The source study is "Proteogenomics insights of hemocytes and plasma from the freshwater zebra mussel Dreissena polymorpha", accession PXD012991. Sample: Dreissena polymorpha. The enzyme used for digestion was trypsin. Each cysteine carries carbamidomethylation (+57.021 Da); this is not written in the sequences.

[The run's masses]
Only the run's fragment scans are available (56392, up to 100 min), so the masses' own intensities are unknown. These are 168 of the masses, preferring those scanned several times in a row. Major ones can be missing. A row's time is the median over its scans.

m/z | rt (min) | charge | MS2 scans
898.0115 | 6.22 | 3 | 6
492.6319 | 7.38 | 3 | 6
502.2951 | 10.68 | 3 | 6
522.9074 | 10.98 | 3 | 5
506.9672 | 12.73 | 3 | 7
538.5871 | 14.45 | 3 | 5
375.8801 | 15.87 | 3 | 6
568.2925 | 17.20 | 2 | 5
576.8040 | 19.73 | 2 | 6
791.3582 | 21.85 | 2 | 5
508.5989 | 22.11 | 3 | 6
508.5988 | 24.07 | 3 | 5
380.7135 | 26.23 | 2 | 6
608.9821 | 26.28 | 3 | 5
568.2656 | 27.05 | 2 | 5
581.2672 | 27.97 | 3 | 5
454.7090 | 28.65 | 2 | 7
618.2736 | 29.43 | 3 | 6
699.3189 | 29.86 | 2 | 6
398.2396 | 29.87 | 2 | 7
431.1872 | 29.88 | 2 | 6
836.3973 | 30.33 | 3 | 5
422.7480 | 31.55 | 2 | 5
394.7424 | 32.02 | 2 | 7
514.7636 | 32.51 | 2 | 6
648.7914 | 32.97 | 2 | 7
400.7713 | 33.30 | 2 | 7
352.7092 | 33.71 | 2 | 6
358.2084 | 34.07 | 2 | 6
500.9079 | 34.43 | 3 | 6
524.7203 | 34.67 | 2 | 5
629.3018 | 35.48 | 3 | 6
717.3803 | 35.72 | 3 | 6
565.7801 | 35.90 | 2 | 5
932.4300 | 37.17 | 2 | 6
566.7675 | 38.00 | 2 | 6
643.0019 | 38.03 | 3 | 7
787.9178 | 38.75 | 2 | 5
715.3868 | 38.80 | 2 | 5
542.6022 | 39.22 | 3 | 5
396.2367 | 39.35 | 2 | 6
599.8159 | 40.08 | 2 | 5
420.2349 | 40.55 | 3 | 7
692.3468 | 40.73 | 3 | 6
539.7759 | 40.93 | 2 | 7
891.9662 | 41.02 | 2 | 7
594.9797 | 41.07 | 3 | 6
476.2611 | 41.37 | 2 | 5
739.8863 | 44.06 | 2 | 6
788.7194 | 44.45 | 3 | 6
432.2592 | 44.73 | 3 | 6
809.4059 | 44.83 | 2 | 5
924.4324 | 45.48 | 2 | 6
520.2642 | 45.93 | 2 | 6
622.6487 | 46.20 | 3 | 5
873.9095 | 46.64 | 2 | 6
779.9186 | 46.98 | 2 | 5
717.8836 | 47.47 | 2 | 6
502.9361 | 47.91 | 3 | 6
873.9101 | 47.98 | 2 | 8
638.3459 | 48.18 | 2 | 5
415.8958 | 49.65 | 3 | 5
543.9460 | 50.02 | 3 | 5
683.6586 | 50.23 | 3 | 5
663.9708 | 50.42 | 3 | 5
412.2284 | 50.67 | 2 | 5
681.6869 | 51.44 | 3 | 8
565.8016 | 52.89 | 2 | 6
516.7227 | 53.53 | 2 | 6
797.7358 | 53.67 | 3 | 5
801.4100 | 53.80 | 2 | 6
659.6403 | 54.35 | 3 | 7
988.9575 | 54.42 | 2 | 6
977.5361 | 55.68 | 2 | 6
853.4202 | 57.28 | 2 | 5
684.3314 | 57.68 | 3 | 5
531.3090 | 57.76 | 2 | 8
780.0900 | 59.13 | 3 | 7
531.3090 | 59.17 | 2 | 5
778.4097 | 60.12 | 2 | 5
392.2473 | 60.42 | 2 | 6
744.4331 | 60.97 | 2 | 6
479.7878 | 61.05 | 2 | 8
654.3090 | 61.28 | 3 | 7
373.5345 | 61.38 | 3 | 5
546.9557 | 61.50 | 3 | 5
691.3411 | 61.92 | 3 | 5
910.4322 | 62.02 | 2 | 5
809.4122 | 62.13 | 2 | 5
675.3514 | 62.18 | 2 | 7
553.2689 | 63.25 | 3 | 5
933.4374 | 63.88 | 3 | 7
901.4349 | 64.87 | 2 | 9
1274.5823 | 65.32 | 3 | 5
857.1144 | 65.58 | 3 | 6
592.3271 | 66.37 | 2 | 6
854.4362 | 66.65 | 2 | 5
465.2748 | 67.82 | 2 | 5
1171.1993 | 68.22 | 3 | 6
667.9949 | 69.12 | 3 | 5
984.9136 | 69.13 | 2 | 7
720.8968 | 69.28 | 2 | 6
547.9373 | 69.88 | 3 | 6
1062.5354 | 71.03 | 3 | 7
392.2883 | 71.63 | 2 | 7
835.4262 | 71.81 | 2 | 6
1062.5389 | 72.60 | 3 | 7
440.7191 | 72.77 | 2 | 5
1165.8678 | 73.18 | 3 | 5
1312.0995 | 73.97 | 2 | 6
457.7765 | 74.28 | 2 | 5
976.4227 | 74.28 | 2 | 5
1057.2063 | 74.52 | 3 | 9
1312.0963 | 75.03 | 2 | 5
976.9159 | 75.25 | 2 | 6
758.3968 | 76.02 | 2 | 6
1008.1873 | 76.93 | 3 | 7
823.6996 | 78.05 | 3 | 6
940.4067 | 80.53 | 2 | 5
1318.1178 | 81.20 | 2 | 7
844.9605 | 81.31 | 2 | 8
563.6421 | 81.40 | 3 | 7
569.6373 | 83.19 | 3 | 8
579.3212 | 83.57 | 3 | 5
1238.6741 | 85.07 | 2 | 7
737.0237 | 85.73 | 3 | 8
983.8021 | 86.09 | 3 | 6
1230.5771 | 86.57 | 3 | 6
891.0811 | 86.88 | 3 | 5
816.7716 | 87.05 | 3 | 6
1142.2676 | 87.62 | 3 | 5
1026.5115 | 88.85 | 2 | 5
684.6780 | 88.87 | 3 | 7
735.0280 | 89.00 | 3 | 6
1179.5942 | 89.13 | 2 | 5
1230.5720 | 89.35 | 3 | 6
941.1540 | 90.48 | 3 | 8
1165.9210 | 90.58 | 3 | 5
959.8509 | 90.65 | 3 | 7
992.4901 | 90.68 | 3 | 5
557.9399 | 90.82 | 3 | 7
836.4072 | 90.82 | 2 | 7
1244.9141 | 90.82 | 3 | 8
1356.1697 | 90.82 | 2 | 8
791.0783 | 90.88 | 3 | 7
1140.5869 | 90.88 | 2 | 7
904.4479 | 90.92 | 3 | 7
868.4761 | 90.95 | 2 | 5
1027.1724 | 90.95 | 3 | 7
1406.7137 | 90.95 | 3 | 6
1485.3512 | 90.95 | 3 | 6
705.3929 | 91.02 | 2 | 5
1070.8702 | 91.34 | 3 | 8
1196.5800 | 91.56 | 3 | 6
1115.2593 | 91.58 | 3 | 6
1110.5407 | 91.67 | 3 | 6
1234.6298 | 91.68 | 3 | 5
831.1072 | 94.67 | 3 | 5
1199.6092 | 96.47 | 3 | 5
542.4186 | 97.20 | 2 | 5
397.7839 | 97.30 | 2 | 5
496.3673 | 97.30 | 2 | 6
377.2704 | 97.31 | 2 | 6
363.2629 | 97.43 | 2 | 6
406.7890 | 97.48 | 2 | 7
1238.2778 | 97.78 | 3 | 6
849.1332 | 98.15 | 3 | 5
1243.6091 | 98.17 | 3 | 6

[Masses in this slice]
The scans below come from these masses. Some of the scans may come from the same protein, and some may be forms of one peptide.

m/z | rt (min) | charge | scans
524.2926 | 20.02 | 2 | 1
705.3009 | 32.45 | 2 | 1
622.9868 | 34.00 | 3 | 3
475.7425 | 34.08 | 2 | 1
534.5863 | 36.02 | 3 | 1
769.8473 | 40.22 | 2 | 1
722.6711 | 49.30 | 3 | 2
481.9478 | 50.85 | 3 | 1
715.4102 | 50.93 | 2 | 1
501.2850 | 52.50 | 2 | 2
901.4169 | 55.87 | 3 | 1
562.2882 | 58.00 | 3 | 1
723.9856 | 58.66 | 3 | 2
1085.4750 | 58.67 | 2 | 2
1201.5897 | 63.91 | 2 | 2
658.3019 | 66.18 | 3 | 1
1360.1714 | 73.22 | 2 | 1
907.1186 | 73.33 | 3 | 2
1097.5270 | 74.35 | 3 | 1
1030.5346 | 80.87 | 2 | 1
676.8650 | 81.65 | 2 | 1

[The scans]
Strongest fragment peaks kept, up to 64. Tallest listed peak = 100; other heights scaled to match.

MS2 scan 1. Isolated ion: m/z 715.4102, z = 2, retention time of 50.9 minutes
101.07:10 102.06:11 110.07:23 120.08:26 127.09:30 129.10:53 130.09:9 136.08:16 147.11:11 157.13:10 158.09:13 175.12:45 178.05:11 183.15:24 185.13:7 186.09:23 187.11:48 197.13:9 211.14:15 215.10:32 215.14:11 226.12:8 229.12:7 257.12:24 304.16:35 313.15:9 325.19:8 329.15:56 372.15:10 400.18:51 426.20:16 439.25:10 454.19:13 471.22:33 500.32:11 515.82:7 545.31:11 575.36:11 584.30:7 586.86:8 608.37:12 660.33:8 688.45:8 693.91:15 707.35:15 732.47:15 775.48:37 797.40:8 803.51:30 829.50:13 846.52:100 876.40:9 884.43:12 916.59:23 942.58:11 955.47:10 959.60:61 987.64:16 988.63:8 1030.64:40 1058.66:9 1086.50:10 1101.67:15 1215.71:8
Top candidate: DVNAAIASIK[Carbamyl]TKR, 55%; else DVNAAIASIKTK[Carbamyl]R, 30%
Annotation (first sequence): [(157.13, "internal AI-CO"), (158.09, "y1-NH3"), (175.12, "y1"), (185.13, "internal AI"), (186.09, "internal NA"), (187.11, "a2"), (215.10, "b2"), (257.12, "internal NAA"), (329.15, "b3"), (400.18, "b4"), (454.19, "b5-NH3"), (471.22, "b5"), (515.82, "y9(2+)"), (575.36, "y4"), (584.30, "b6"), (608.37, "y11(2+)"), (688.45, "y5"), (775.48, "y6"), (829.50, "y7-NH3"), (846.52, "y7"), (942.58, "y8-NH3"), (959.60, "y8"), (1030.64, "y9"), (1101.67, "y10"), (1215.71, "y11")]

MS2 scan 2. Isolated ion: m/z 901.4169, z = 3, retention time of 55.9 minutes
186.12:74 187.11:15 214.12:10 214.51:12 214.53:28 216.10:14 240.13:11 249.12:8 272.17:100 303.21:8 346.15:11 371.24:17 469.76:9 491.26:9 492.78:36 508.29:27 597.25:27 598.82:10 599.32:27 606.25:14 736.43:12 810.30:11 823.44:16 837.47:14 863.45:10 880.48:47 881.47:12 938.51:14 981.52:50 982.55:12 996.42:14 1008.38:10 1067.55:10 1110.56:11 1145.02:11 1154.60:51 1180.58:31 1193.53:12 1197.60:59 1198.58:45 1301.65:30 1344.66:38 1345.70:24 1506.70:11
Top candidate: SVGKCDDSFNTFFSETGSGK[Carbamyl]HVPR, 90%
Annotation: [(186.12, "y3(2+)"), (187.11, "b2"), (216.10, "internal NT"), (249.12, "internal TF"), (272.17, "y2"), (371.24, "y3"), (491.26, "y9(2+)"), (508.29, "y4"), (597.25, "b11-H2O(2+)"), (606.25, "b11(2+)"), (736.43, "y6"), (823.44, "y7"), (863.45, "y8-NH3"), (880.48, "y8"), (981.52, "y9"), (996.42, "b9"), (1110.56, "y10"), (1180.58, "y11-NH3"), (1197.60, "y11"), (1344.66, "y12")]

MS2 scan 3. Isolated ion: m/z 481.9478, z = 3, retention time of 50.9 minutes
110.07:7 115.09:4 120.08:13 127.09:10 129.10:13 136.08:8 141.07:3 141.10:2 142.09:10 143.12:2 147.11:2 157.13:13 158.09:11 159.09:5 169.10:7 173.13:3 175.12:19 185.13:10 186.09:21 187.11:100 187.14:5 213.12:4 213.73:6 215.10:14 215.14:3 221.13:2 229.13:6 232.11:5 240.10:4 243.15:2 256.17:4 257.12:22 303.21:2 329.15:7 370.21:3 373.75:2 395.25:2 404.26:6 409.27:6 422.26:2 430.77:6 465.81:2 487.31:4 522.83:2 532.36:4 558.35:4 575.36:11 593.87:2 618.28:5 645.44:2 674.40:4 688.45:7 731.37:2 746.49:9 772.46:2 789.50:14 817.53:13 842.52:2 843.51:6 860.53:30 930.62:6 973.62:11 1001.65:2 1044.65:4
Top candidate: DVNTAIANIKTKR, 85%
Annotation: [(158.09, "y1-NH3"), (175.12, "y1"), (187.11, "a2"), (215.10, "b2"), (256.17, "internal AIA"), (303.21, "y2"), (329.15, "b3"), (370.21, "internal AIAN"), (404.26, "y3"), (532.36, "y4"), (558.35, "y10(2+)"), (645.44, "y5")]

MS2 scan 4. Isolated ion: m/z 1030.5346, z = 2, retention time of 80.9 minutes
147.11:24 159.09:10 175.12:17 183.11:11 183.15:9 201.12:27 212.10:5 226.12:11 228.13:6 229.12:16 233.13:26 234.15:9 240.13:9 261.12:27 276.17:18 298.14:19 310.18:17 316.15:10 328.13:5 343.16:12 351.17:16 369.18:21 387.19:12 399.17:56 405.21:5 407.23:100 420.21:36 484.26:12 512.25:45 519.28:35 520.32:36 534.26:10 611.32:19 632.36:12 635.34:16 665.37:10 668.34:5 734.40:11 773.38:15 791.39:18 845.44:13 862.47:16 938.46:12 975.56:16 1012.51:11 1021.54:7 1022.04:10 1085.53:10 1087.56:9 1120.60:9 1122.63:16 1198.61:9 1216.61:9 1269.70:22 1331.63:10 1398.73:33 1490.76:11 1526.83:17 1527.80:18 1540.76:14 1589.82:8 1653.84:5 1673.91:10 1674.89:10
Top candidate: EVSAFKEFFIQVDLPYK, 90%
Annotation: [(147.11, "y1"), (201.12, "a2"), (228.13, "internal QV"), (229.12, "b2"), (233.13, "internal PY-CO"), (261.12, "internal PY"), (276.17, "internal FK"), (298.14, "b3-H2O"), (310.18, "y2"), (316.15, "b3"), (343.16, "internal QVD"), (369.18, "b4-H2O"), (387.19, "b4"), (405.21, "internal FKE"), (407.23, "y3"), (520.32, "y4"), (534.26, "b5"), (635.34, "y5"), (734.40, "y6"), (773.38, "b7-H2O"), (791.39, "b7"), (845.44, "y7-NH3"), (862.47, "y7"), (938.46, "b8"), (975.56, "y8"), (1021.54, "parent-H2O(2+)"), (1022.04, "parent-NH3(2+)"), (1085.53, "b9"), (1122.63, "y9"), (1198.61, "b10"), (1269.70, "y10"), (1398.73, "y11"), (1526.83, "y12"), (1540.76, "b13"), (1653.84, "b14"), (1673.91, "y13")]

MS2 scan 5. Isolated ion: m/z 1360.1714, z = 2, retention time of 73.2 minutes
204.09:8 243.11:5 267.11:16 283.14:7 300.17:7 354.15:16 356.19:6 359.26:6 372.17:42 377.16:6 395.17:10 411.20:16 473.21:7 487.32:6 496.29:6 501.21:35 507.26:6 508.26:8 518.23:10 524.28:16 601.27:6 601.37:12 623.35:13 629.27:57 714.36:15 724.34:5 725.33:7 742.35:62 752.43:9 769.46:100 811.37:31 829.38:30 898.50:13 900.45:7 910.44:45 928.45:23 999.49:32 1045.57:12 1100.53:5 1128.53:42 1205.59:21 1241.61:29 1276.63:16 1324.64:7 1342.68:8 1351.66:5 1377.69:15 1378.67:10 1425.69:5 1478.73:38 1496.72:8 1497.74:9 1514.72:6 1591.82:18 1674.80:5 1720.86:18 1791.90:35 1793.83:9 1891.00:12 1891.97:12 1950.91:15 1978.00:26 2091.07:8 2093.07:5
Top candidate: AYHEQLSVAEITTACFEPANQLVK, 99%
Annotation: [(243.11, "internal NQ"), (267.11, "internal HE"), (283.14, "internal PAN"), (354.15, "b3-H2O"), (356.19, "internal NQL"), (359.26, "y3"), (372.17, "b3"), (377.16, "internal HEQ-H2O"), (395.17, "internal HEQ"), (411.20, "internal PANQ"), (473.21, "a4"), (487.32, "y4"), (501.21, "b4"), (524.28, "internal PANQL"), (601.37, "y5"), (623.35, "internal PANQLV"), (629.27, "b5"), (714.36, "a6"), (724.34, "b6-H2O"), (725.33, "b6-NH3"), (742.35, "b6"), (752.43, "y7-NH3"), (769.46, "y7"), (811.37, "b7-H2O"), (829.38, "b7"), (898.50, "y8"), (900.45, "a8"), (910.44, "b8-H2O"), (928.45, "b8"), (999.49, "b9"), (1045.57, "y9"), (1128.53, "b10"), (1205.59, "y10"), (1241.61, "b11"), (1276.63, "y11"), (1324.64, "y23(2+)"), (1342.68, "b12"), (1351.66, "parent-NH3(2+)"), (1377.69, "y12"), (1425.69, "b13-H2O"), (1478.73, "y13"), (1496.72, "b14-H2O"), (1497.74, "b14-NH3"), (1591.82, "y14"), (1674.80, "b15"), (1720.86, "y15"), (1791.90, "y16"), (1950.91, "b17"), (1978.00, "y18"), (2091.07, "y19")]

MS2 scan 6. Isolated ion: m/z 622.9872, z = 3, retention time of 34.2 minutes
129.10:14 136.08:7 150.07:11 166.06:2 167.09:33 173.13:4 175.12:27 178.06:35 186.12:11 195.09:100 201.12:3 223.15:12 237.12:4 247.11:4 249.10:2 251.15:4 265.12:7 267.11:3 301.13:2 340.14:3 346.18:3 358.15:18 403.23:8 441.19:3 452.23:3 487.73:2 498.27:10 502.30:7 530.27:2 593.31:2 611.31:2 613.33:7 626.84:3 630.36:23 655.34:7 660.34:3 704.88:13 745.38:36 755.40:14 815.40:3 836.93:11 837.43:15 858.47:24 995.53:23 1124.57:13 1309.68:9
Top candidate: GHYTVGKEHIDQVLDR, 99%
Annotation: [(136.08, "imm Y"), (167.09, "a2"), (173.13, "internal TV-CO"), (175.12, "y1"), (186.12, "internal GK"), (195.09, "b2"), (201.12, "internal TV"), (223.15, "internal HI-CO"), (237.12, "internal YT-CO"), (247.11, "internal YT-H2O"), (249.10, "internal EH-H2O"), (251.15, "internal HI"), (265.12, "internal YT"), (267.11, "internal EH"), (301.13, "internal HY"), (340.14, "b3-H2O"), (358.15, "b3"), (403.23, "y3"), (441.19, "b4-H2O"), (452.23, "internal GKEH"), (498.27, "y8(2+)"), (502.30, "y4"), (613.33, "y5-NH3"), (626.84, "y10(2+)"), (630.36, "y5"), (655.34, "y11(2+)"), (704.88, "y12(2+)"), (745.38, "y6"), (755.40, "y13(2+)"), (836.93, "y14(2+)"), (837.43, "y14(2+)+i"), (858.47, "y7"), (995.53, "y8"), (1124.57, "y9"), (1309.68, "y11")]

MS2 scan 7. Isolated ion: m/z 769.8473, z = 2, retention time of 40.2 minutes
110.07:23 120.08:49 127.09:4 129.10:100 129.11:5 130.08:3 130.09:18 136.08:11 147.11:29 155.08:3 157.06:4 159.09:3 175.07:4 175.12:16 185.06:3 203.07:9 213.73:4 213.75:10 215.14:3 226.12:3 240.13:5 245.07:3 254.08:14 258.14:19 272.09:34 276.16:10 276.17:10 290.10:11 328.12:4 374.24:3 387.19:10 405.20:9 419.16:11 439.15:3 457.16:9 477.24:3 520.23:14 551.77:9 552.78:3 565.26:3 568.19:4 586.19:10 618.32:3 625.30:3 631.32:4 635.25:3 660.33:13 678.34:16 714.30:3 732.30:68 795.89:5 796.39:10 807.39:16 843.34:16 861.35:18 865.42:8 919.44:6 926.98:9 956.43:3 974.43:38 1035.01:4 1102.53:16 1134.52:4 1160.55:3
Top candidate: DSSFKLEPDDEEK, 99%
Annotation: [(120.08, "imm F"), (129.10, "y1-H2O"), (130.09, "y1-NH3"), (147.11, "y1"), (175.07, "a2"), (185.06, "b2-H2O"), (203.07, "b2"), (258.14, "y2-H2O"), (272.09, "b3-H2O"), (290.10, "b3"), (328.12, "internal PDD"), (387.19, "y3-H2O"), (405.20, "y3"), (419.16, "b4-H2O"), (457.16, "internal EPDD"), (520.23, "y4"), (551.77, "y9(2+)"), (565.26, "b5"), (586.19, "internal PDDEE"), (625.30, "y10(2+)"), (635.25, "y5"), (660.33, "b6-H2O"), (678.34, "b6"), (714.30, "y6-H2O"), (732.30, "y6"), (807.39, "b7"), (843.34, "y7-H2O"), (861.35, "y7"), (956.43, "y8-H2O"), (974.43, "y8"), (1102.53, "y9")]

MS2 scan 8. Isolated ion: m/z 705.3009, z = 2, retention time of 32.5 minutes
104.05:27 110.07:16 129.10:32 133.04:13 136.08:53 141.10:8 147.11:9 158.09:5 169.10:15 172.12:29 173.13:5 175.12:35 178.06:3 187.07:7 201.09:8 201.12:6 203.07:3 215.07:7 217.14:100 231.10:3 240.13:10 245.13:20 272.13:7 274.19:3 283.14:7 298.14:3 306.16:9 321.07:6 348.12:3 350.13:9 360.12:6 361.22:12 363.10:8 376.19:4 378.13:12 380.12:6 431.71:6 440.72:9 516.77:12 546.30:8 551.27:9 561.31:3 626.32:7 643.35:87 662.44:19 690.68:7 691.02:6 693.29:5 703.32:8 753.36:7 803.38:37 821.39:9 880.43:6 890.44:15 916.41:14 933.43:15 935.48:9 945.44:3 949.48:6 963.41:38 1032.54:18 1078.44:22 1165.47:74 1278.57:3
Top candidate: MLSDCCPGQSVR, 99%
Annotation: [(104.05, "imm M"), (133.04, "imm C(cam)"), (158.09, "y1-NH3"), (173.13, "internal LS-CO"), (175.12, "y1"), (201.12, "internal LS"), (203.07, "internal SD"), (217.14, "a2"), (245.13, "b2"), (274.19, "y2"), (283.14, "internal PGQ"), (321.07, "internal CC"), (361.22, "y3"), (363.10, "internal SDC"), (546.30, "y5"), (626.32, "y6-NH3"), (643.35, "y6"), (803.38, "y7"), (963.41, "y8"), (1078.44, "y9"), (1165.47, "y10"), (1278.57, "y11")]

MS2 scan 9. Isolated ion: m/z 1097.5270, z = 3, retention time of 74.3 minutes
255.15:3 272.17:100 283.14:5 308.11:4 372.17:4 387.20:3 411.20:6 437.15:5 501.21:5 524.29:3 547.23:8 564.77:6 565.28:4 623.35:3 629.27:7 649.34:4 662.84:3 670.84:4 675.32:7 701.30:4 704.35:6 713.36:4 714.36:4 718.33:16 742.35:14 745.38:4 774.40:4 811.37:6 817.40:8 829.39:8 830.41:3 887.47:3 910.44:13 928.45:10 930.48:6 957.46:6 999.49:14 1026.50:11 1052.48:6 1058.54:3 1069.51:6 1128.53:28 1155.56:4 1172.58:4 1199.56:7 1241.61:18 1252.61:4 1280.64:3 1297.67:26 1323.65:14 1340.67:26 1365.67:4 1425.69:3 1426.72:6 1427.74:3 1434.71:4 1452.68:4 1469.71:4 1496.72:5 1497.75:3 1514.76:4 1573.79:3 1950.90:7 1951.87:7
Relative to scan 5, this peptide measures about 571.23 Da heavier. The peaks in common include scan 5's b5, b6, b7, b8, b9, b10, b11 and b17. Moved by the same mass: that scan's y3 to 930.48 (y7 here), y4 to 1058.54 (y8 here), y5 to 1172.58 (y9 here), y7 to 1340.67 (y11 here), y8 to 1469.71 (y12 here).
Top candidate: AYHEQLSVAEITTACFEPANQLVK[Carbamyl]CDPR, 90%
Annotation: [(255.15, "y2-NH3"), (272.17, "y2"), (283.14, "internal PAN"), (308.11, "internal CF"), (372.17, "b3"), (387.20, "y3"), (411.20, "internal PANQ"), (437.15, "internal CFE"), (501.21, "b4"), (524.29, "internal PANQL"), (547.23, "y4"), (564.77, "b10(2+)"), (623.35, "internal PANQLV"), (629.27, "b5"), (662.84, "b12-H2O(2+)"), (670.84, "y11(2+)"), (701.30, "y5-NH3"), (713.36, "b13-H2O(2+)"), (718.33, "y5"), (742.35, "b6"), (811.37, "b7-H2O"), (817.40, "y6"), (829.39, "b7"), (910.44, "b8-H2O"), (928.45, "b8"), (930.48, "y7"), (999.49, "b9"), (1058.54, "y8"), (1128.53, "b10"), (1155.56, "y9-NH3"), (1172.58, "y9"), (1241.61, "b11"), (1323.65, "y11-NH3"), (1340.67, "y11"), (1425.69, "b13-H2O"), (1452.68, "b25(2+)"), (1469.71, "y12"), (1514.76, "b14"), (1950.90, "b17")]

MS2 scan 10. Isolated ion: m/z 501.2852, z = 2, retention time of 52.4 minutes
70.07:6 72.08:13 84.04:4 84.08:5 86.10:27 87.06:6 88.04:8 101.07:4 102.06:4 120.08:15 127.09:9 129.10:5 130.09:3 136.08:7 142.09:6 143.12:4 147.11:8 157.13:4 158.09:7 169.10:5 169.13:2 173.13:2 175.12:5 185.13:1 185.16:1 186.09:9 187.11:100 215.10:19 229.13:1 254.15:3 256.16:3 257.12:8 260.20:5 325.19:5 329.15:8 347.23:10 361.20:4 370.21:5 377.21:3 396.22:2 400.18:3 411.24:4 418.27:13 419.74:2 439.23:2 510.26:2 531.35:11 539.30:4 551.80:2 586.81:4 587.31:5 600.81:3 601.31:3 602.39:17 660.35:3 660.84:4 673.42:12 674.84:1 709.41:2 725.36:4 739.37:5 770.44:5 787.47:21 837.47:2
Top candidate: DVNAAIASIK, 99%
Annotation: [(72.08, "imm V"), (84.08, "imm K-NH3"), (86.10, "imm L/I"), (87.06, "imm N"), (88.04, "a1"), (129.10, "y1-H2O"), (130.09, "y1-NH3"), (147.11, "y1"), (157.13, "internal AI-CO"), (158.09, "internal NA-CO"), (185.13, "internal AI"), (186.09, "internal NA"), (187.11, "a2"), (215.10, "b2"), (256.16, "internal AAI"), (257.12, "internal NAA"), (260.20, "y2"), (329.15, "b3"), (347.23, "y3"), (370.21, "internal NAAI"), (400.18, "b4"), (418.27, "y4"), (531.35, "y5"), (602.39, "y6"), (673.42, "y7"), (770.44, "y8-NH3"), (787.47, "y8")]

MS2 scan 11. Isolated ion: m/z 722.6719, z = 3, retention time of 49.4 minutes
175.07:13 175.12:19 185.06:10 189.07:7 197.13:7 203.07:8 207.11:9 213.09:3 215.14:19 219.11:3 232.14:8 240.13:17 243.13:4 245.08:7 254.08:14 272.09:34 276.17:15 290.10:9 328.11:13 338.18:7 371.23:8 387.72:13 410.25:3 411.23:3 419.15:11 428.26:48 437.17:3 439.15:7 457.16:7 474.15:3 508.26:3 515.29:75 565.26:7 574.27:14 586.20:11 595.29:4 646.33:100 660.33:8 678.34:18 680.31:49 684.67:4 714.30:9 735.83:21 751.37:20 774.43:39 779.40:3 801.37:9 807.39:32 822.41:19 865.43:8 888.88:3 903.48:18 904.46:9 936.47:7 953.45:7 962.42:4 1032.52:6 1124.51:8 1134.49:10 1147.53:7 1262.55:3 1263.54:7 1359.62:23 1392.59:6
Compared with scan 7, this peptide measures about 627.31 Da heavier. The peaks in common include scan 7's b2, b3, b5, b6 and b7. Moved by the same mass, divided by the ion's charge: scan 7's y1 to 774.43 (y7 here), y3 to 1032.52 (y9 here), y4 to 1147.53 (y10 here), y6 to 1359.62 (y12 here), y9(2+) to 865.43 (y15(2+) here).
Top candidate: DSSFKLEPDDEEKMSPVGR, 99%
Annotation: [(175.07, "a2"), (175.12, "y1"), (185.06, "b2-H2O"), (197.13, "internal PV"), (203.07, "b2"), (213.09, "internal PD"), (215.14, "internal LE-CO"), (232.14, "y2"), (243.13, "internal LE"), (245.08, "internal DE"), (272.09, "b3-H2O"), (276.17, "internal FK"), (290.10, "b3"), (328.11, "internal PDD"), (371.23, "internal KLE"), (387.72, "y7(2+)"), (410.25, "y4-H2O"), (411.23, "y4-NH3"), (419.15, "b4-H2O"), (428.26, "y4"), (437.17, "b4"), (457.16, "internal EPDD"), (515.29, "y5"), (565.26, "b5"), (574.27, "y10(2+)"), (586.20, "internal PDDEE"), (646.33, "y6"), (660.33, "b6-H2O"), (678.34, "b6"), (680.31, "y12(2+)"), (714.30, "internal PDDEEK"), (735.83, "y13-H2O(2+)"), (774.43, "y7"), (801.37, "y14(2+)"), (807.39, "b7"), (865.43, "y15(2+)"), (903.48, "y8"), (1032.52, "y9"), (1134.49, "b10"), (1147.53, "y10"), (1263.54, "b11"), (1359.62, "y12"), (1392.59, "b12")]

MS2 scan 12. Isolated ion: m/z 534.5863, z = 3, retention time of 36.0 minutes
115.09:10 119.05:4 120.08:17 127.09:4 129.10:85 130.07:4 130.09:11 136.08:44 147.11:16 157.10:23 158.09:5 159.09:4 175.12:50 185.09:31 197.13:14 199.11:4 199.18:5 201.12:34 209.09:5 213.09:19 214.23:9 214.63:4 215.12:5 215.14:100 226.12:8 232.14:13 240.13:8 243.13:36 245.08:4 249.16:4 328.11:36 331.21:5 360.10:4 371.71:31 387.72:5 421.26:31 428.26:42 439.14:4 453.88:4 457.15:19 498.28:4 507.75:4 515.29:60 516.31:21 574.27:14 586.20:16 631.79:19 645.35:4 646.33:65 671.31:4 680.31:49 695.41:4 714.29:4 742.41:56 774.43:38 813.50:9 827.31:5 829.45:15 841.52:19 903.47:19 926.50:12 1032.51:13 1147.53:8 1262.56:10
Relative to scan 11, this peptide measures about 564.26 Da lighter. Recurring here: that scan's y6, y7, y7(2+), y8, y9, y10, y10(2+) and y12(2+). Moved by the same mass: scan 11's b7 to 243.13 (b2 here).
Top candidate: LEPDDEEKMSPVGR, 99%
Annotation: [(129.10, "internal VG-CO"), (157.10, "internal VG"), (158.09, "y1-NH3"), (175.12, "y1"), (185.09, "internal SP"), (197.13, "internal PV"), (213.09, "internal PD"), (214.63, "y4(2+)"), (215.12, "y2-NH3"), (215.14, "a2"), (232.14, "y2"), (243.13, "b2"), (245.08, "internal DE"), (328.11, "internal PDD"), (331.21, "y3"), (360.10, "internal DDE"), (387.72, "y7(2+)"), (428.26, "y4"), (453.88, "y12(3+)"), (457.15, "internal EPDD"), (507.75, "y9-H2O(2+)"), (515.29, "y5"), (574.27, "y10(2+)"), (586.20, "internal PDDEE"), (631.79, "y11(2+)"), (646.33, "y6"), (671.31, "y12-H2O(2+)"), (680.31, "y12(2+)"), (714.29, "internal PDDEEK"), (774.43, "y7"), (903.47, "y8"), (1032.51, "y9"), (1147.53, "y10"), (1262.56, "y11")]

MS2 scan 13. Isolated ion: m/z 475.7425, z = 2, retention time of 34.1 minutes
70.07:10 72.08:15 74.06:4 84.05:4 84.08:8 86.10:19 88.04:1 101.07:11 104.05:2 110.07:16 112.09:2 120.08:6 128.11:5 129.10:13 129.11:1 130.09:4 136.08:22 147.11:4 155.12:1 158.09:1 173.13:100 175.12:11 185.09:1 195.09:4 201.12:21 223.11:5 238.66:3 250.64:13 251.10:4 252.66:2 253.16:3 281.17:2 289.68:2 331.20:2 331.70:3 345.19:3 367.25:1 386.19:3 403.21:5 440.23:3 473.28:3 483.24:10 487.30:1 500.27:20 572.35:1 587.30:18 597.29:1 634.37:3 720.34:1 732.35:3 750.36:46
Top candidate: TVYSPPMR, 99%
Annotation: [(70.07, "imm P"), (72.08, "imm V"), (74.06, "a1"), (104.05, "imm M"), (112.09, "imm R-NH3"), (129.11, "imm R"), (136.08, "imm Y"), (158.09, "y1-NH3"), (173.13, "a2"), (175.12, "y1"), (185.09, "internal SP"), (201.12, "b2"), (223.11, "internal YS-CO"), (250.64, "y4(2+)"), (251.10, "internal YS"), (386.19, "y3-NH3"), (403.21, "y3"), (483.24, "y4-NH3"), (500.27, "y4"), (587.30, "y5"), (732.35, "y6-H2O"), (750.36, "y6")]

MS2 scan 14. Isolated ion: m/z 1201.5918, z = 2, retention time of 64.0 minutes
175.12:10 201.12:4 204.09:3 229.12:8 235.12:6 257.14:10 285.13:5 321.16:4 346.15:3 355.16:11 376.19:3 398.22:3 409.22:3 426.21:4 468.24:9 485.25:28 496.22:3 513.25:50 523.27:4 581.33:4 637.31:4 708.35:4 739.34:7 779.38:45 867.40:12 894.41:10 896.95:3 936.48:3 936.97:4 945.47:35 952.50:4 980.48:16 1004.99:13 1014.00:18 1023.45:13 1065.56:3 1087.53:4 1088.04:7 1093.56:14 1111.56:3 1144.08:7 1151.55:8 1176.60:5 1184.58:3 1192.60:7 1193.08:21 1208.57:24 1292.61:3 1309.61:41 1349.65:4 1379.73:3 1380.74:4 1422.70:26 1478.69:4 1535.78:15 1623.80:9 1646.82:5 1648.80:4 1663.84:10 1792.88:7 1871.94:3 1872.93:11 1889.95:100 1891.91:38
Top candidate: DLFHPEQLITGKEDAANNYAR, 99%
Annotation: [(175.12, "y1"), (201.12, "a2"), (229.12, "b2"), (235.12, "internal HP"), (257.14, "internal FH-CO"), (285.13, "internal FH"), (355.16, "internal PEQ"), (376.19, "b3"), (398.22, "internal LFH"), (409.22, "y3"), (468.24, "internal PEQL"), (485.25, "a4"), (513.25, "b4"), (523.27, "y4"), (581.33, "internal PEQLI"), (637.31, "y5"), (708.35, "y6"), (739.34, "b6"), (779.38, "y7"), (867.40, "b7"), (894.41, "y8"), (896.95, "y16(2+)"), (936.48, "y17-H2O(2+)"), (936.97, "y17-NH3(2+)"), (945.47, "y17(2+)"), (980.48, "b8"), (1004.99, "y18-H2O(2+)"), (1014.00, "y18(2+)"), (1023.45, "y9"), (1087.53, "y19(2+)"), (1093.56, "b9"), (1144.08, "y20(2+)"), (1151.55, "y10"), (1176.60, "b10-H2O"), (1192.60, "parent-H2O(2+)"), (1193.08, "parent-NH3(2+)"), (1208.57, "y11"), (1309.61, "y12"), (1379.73, "b12"), (1380.74, "b12+i"), (1422.70, "y13"), (1535.78, "y14"), (1623.80, "b14"), (1646.82, "y15-NH3"), (1663.84, "y15"), (1792.88, "y16"), (1871.94, "y17-H2O"), (1872.93, "y17-NH3"), (1889.95, "y17")]

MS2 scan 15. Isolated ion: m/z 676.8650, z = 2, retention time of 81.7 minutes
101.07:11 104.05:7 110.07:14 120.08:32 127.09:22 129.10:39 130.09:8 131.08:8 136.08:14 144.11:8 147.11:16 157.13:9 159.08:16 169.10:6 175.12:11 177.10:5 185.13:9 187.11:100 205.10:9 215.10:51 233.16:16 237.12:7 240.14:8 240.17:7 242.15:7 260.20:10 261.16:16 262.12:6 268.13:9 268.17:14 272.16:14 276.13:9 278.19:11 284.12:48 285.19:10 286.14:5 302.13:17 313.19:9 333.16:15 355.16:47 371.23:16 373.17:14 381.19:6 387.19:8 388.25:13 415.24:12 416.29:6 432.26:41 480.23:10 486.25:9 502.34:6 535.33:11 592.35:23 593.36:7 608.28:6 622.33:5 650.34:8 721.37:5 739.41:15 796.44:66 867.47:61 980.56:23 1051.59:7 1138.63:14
Top candidate: DVSALAGFGFQLK, 99%
Annotation: [(101.07, "imm Q"), (120.08, "imm F"), (129.10, "y1-H2O"), (130.09, "y1-NH3"), (131.08, "internal SA-CO"), (147.11, "y1"), (157.13, "internal AL-CO"), (159.08, "internal SA"), (177.10, "internal GF-CO"), (185.13, "internal AL"), (187.11, "a2"), (205.10, "internal GF"), (215.10, "b2"), (242.15, "internal QL"), (260.20, "y2"), (262.12, "internal GFG"), (272.16, "internal SAL"), (276.13, "internal FQ"), (284.12, "b3-H2O"), (302.13, "b3"), (313.19, "internal ALAG"), (333.16, "internal GFQ"), (355.16, "b4-H2O"), (371.23, "y3-NH3"), (373.17, "b4"), (388.25, "y3"), (480.23, "internal FGFQ"), (535.33, "y4"), (592.35, "y5"), (739.41, "y6"), (796.44, "y7"), (867.47, "y8"), (980.56, "y9"), (1051.59, "y10"), (1138.63, "y11")]

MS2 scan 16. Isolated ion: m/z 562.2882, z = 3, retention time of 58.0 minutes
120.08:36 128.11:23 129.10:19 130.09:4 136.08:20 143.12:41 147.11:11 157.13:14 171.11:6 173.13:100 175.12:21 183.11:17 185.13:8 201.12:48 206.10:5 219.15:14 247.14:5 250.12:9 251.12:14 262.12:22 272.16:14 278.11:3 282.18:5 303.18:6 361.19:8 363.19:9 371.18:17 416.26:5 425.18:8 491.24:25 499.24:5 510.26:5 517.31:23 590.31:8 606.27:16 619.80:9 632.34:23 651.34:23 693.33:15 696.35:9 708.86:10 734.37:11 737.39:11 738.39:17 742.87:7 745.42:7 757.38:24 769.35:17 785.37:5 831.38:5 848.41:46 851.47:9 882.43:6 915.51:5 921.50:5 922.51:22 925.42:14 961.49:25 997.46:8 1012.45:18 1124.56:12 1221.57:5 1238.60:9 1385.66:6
Top candidate: VTVFNYINKDMNAR, 99%
Annotation: [(120.08, "imm F"), (136.08, "imm Y"), (173.13, "a2"), (175.12, "y1"), (183.11, "b2-H2O"), (201.12, "b2"), (219.15, "internal VF-CO"), (247.14, "internal VF"), (250.12, "internal NY-CO"), (262.12, "internal FN"), (278.11, "internal NY"), (282.18, "b3-H2O"), (361.19, "internal VFN"), (425.18, "internal FNY"), (491.24, "y4"), (606.27, "y5"), (619.80, "y10(2+)"), (693.33, "y11(2+)"), (734.37, "y6"), (742.87, "y12(2+)"), (831.38, "y7-NH3"), (848.41, "y7"), (961.49, "y8"), (1124.56, "y9"), (1221.57, "y10-NH3"), (1238.60, "y10"), (1385.66, "y11")]
Likely co-fragmented peptide: LSGGDWFTSR [z=2] - y4 510.26, y5 696.35, y8 925.42, y9 1012.45

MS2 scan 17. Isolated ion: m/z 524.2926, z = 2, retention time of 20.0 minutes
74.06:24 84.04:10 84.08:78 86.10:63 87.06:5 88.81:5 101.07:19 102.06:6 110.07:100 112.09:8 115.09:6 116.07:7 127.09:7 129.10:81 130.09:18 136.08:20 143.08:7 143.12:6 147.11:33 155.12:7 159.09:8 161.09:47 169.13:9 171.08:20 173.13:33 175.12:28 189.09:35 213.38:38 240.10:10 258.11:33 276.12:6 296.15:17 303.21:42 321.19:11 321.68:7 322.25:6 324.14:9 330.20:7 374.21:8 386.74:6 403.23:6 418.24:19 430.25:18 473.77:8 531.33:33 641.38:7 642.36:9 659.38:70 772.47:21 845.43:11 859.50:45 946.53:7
Top candidate: TSSLQLDRK, 99%
Annotation: [(74.06, "a1"), (84.04, "imm Q-NH3"), (84.08, "imm K-NH3"), (86.10, "imm L/I"), (101.07, "imm Q"), (112.09, "imm R-NH3"), (129.10, "y1-H2O"), (130.09, "y1-NH3"), (147.11, "y1"), (161.09, "a2"), (171.08, "b2-H2O"), (189.09, "b2"), (258.11, "b3-H2O"), (276.12, "b3"), (303.21, "y2"), (321.19, "y5-H2O(2+)"), (321.68, "y5-NH3(2+)"), (330.20, "y5(2+)"), (386.74, "y6(2+)"), (418.24, "y3"), (430.25, "y7(2+)"), (473.77, "y8(2+)"), (531.33, "y4"), (641.38, "y5-H2O"), (642.36, "y5-NH3"), (659.38, "y5"), (772.47, "y6"), (859.50, "y7"), (946.53, "y8")]

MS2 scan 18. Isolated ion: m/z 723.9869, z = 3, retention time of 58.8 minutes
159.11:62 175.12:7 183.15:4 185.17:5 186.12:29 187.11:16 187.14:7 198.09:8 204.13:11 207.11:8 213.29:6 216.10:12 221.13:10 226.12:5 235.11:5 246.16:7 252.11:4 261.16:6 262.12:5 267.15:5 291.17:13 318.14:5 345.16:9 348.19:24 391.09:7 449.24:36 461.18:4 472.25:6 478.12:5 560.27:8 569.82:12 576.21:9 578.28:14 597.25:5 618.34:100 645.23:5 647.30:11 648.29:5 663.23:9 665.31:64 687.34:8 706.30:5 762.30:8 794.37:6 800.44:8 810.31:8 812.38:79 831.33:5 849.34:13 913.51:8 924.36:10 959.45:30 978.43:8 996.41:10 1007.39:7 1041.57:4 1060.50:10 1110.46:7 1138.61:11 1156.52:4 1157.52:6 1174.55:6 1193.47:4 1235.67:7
Against scan 2, this peptide measures about 532.29 Da lighter. Shared peaks include that scan's b2 and b9. Moved by the same mass: that scan's y6 to 204.13 (y2 here), y8 to 348.19 (y4 here), y9 to 449.24 (y5 here), y10 to 578.28 (y6 here), y11 to 665.31 (y7 here).
Top candidate: SVGKCDDSFNTFFSETGSGK, 99%
Annotation: [(159.11, "a2"), (186.12, "y2-H2O"), (187.11, "b2"), (198.09, "internal NT-H2O"), (204.13, "y2"), (207.11, "internal SF-CO"), (216.10, "internal NT"), (226.12, "b3-H2O"), (235.11, "internal SF"), (262.12, "internal FN"), (291.17, "y3"), (348.19, "y4"), (391.09, "internal CDD"), (449.24, "y5"), (461.18, "internal GKCD"), (478.12, "internal CDDS"), (560.27, "y6-H2O"), (578.28, "y6"), (597.25, "b11-H2O(2+)"), (647.30, "y7-H2O"), (648.29, "y7-NH3"), (665.31, "y7"), (762.30, "b7"), (794.37, "y8-H2O"), (812.38, "y8"), (831.33, "b8-H2O"), (849.34, "b8"), (959.45, "y9"), (996.41, "b9"), (1060.50, "y10"), (1110.46, "b10"), (1156.52, "y11-H2O"), (1157.52, "y11-NH3"), (1174.55, "y11")]

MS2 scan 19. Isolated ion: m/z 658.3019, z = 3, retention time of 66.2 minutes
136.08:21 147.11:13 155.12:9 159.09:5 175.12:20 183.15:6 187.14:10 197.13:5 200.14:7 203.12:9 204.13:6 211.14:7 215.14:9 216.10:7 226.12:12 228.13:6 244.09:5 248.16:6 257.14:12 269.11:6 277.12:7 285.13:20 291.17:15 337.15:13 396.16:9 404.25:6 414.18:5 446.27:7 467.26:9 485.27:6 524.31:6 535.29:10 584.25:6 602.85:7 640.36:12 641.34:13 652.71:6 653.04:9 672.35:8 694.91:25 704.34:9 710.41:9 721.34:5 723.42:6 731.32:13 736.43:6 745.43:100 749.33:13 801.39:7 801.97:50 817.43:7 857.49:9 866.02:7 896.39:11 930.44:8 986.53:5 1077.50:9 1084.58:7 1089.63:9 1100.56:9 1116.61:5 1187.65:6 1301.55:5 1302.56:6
Top candidate: HFETSFFFEEHMISGK, 99%
Annotation: [(147.11, "y1"), (204.13, "y2"), (257.14, "a2"), (285.13, "b2"), (291.17, "y3"), (404.25, "y4"), (414.18, "b3"), (535.29, "y5"), (584.25, "b5-H2O"), (672.35, "y6"), (731.32, "b6-H2O"), (749.33, "b6"), (801.39, "y7"), (896.39, "b7"), (1077.50, "y9"), (1301.55, "b10"), (1302.56, "b10+i")]
Likely co-fragmented peptide: LTNEFSVYLTK [z=2] - b2 215.14, y2 248.16, y4 524.31, y6 710.41, y8 986.53, y9 1100.56

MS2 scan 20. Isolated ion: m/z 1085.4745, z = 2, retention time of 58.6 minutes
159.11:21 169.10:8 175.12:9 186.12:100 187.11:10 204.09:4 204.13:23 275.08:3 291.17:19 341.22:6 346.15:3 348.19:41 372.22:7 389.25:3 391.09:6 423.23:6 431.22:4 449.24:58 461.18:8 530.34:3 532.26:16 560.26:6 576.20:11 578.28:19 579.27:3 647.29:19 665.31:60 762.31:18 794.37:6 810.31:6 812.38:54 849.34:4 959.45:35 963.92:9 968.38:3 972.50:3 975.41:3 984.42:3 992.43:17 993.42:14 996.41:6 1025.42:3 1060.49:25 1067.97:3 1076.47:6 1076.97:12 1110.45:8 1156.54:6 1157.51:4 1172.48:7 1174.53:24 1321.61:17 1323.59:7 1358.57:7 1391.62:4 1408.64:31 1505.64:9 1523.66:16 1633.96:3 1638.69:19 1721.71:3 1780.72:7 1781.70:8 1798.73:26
Same neutral mass as scan 18, in a different charge state and at about the same time. The peaks in common include scan 18's y4, y5, y6, y7, y8, y9, y10 and y11.
Top candidate: SVGKCDDSFNTFFSETGSGK, 99%
Annotation: [(159.11, "a2"), (169.10, "b2-H2O"), (186.12, "y2-H2O"), (187.11, "b2"), (204.13, "y2"), (291.17, "y3"), (346.15, "internal GKC"), (348.19, "y4"), (372.22, "b4"), (391.09, "internal CDD"), (431.22, "y5-H2O"), (449.24, "y5"), (461.18, "internal GKCD"), (532.26, "b5"), (560.26, "y6-H2O"), (578.28, "y6"), (647.29, "b6"), (665.31, "y7"), (762.31, "b7"), (794.37, "y8-H2O"), (812.38, "y8"), (849.34, "b8"), (959.45, "y9"), (963.92, "y17(2+)"), (992.43, "y18(2+)"), (996.41, "b9"), (1060.49, "y10"), (1076.47, "parent-H2O(2+)"), (1076.97, "parent-NH3(2+)"), (1110.45, "b10"), (1156.54, "y11-H2O"), (1157.51, "y11-NH3"), (1174.53, "y11"), (1321.61, "y12"), (1358.57, "b12"), (1391.62, "y13-NH3"), (1408.64, "y13"), (1505.64, "b13"), (1523.66, "y14"), (1638.69, "y15"), (1721.71, "b15"), (1780.72, "y16-H2O"), (1781.70, "y16-NH3"), (1798.73, "y16")]

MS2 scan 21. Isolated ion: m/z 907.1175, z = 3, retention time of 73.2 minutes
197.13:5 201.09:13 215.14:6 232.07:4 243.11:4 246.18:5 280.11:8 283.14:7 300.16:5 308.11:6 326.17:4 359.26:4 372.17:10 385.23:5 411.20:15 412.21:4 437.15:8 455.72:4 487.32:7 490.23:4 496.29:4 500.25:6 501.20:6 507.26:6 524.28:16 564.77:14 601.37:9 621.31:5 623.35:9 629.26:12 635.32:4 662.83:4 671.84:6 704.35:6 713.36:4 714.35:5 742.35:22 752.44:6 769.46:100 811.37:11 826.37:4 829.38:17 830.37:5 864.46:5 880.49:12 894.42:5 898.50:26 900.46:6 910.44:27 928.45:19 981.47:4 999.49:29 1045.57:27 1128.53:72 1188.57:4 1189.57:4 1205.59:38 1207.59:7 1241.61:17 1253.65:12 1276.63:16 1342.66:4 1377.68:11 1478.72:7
The same neutral mass as scan 5, at another charge and at about the same time. Recurring here: scan 5's y5, y7, y8, y9, y10, y11, y12 and y13.
Top candidate: AYHEQLSVAEITTACFEPANQLVK, 99%
Annotation: [(197.13, "internal IT-H2O"), (201.09, "internal AE"), (215.14, "internal IT"), (232.07, "internal AC"), (243.11, "internal NQ"), (246.18, "y2"), (280.11, "internal CF-CO"), (283.14, "internal PAN"), (308.11, "internal CF"), (359.26, "y3"), (372.17, "b3"), (385.23, "y7(2+)"), (411.20, "internal PANQ"), (437.15, "internal CFE"), (455.72, "b8-H2O(2+)"), (487.32, "y4"), (500.25, "b9(2+)"), (501.20, "b4"), (524.28, "internal PANQL"), (564.77, "b10(2+)"), (601.37, "y5"), (621.31, "b11(2+)"), (623.35, "internal PANQLV"), (629.26, "b5"), (662.83, "b12-H2O(2+)"), (671.84, "b12(2+)"), (713.36, "b13-H2O(2+)"), (714.35, "a6"), (742.35, "b6"), (752.44, "y7-NH3"), (769.46, "y7"), (811.37, "b7-H2O"), (829.38, "b7"), (880.49, "y8-H2O"), (898.50, "y8"), (910.44, "b8-H2O"), (928.45, "b8"), (981.47, "b9-H2O"), (999.49, "b9"), (1045.57, "y9"), (1128.53, "b10"), (1188.57, "y10-NH3"), (1189.57, "y10-NH3+i"), (1205.59, "y10"), (1241.61, "b11"), (1276.63, "y11"), (1342.66, "b12"), (1377.68, "y12"), (1478.72, "y13")]

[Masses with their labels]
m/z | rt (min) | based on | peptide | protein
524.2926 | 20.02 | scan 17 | TSSLQLDRK | Sema domain-containing protein (A0A9D4MFJ9)
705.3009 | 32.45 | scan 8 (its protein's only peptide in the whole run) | MLSDCCPGQSVR | Carboxypeptidase (A0A9D4E979) (rests on one peptide)
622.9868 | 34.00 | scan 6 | GHYTVGKEHIDQVLDR | Tubulin alpha chain (A0A9D4C2S2)
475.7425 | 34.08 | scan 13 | TVYSPPMR | Uncharacterized protein (A0A9D4I8P9)
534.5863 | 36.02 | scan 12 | LEPDDEEKMSPVGR | Uncharacterized protein (A0A9D4I8P9)
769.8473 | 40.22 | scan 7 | DSSFKLEPDDEEK | Uncharacterized protein (A0A9D4I8P9)
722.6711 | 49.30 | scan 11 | DSSFKLEPDDEEKMSPVGR | Uncharacterized protein (A0A9D4I8P9)
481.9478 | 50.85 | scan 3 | DVNTAIANIKTKR | a variant or close relative of Tubulin alpha chain (A0A9D4C2S2)
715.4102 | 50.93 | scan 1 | DVNAAIASIK[Carbamyl]TKR (site uncertain) | Tubulin alpha chain (A0A9D4C2S2)
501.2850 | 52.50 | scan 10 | DVNAAIASIK | Tubulin alpha chain (A0A9D4C2S2)
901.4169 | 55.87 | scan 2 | SVGKCDDSFNTFFSETGSGK[Carbamyl]HVPR | Tubulin alpha chain (A0A9D4C2S2)
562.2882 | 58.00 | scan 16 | VTVFNYINKDMNAR | Uncharacterized protein (A0A9D4I8P9)
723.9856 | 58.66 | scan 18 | SVGKCDDSFNTFFSETGSGK | Tubulin alpha chain (A0A9D4C2S2)
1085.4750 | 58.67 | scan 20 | SVGKCDDSFNTFFSETGSGK | Tubulin alpha chain (A0A9D4C2S2)
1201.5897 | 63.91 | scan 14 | DLFHPEQLITGKEDAANNYAR | Tubulin alpha chain (A0A9D4C2S2)
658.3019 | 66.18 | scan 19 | HFETSFFFEEHMISGK | Uncharacterized protein (A0A9D4I8P9)
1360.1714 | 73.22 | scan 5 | AYHEQLSVAEITTACFEPANQLVK | Tubulin alpha chain (A0A9D4C2S2)
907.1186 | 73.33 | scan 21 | AYHEQLSVAEITTACFEPANQLVK | Tubulin alpha chain (A0A9D4C2S2)
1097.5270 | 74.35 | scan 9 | AYHEQLSVAEITTACFEPANQLVK[Carbamyl]CDPR | Tubulin alpha chain (A0A9D4C2S2)
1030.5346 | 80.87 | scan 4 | EVSAFKEFFIQVDLPYK | Uncharacterized protein (A0A9D4I8P9)
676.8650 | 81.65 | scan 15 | DVSALAGFGFQLK | Uncharacterized protein (A0A9D4I8P9)

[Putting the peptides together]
- Scans 1, 2, 3, 5, 6, 9, 10, 14, 18, 20 and 21: 9 peptides of Tubulin alpha chain (DPMN_058801, A0A9D4C2S2) or of its close relatives.
- Scans 4, 7, 11, 12, 13, 15, 16 and 19: 8 peptides of Uncharacterized protein (DPMN_187041, A0A9D4I8P9). These scans cover residues 491-517, 759-771, 775-790, 825-841 and 852-865 of its 896 residues.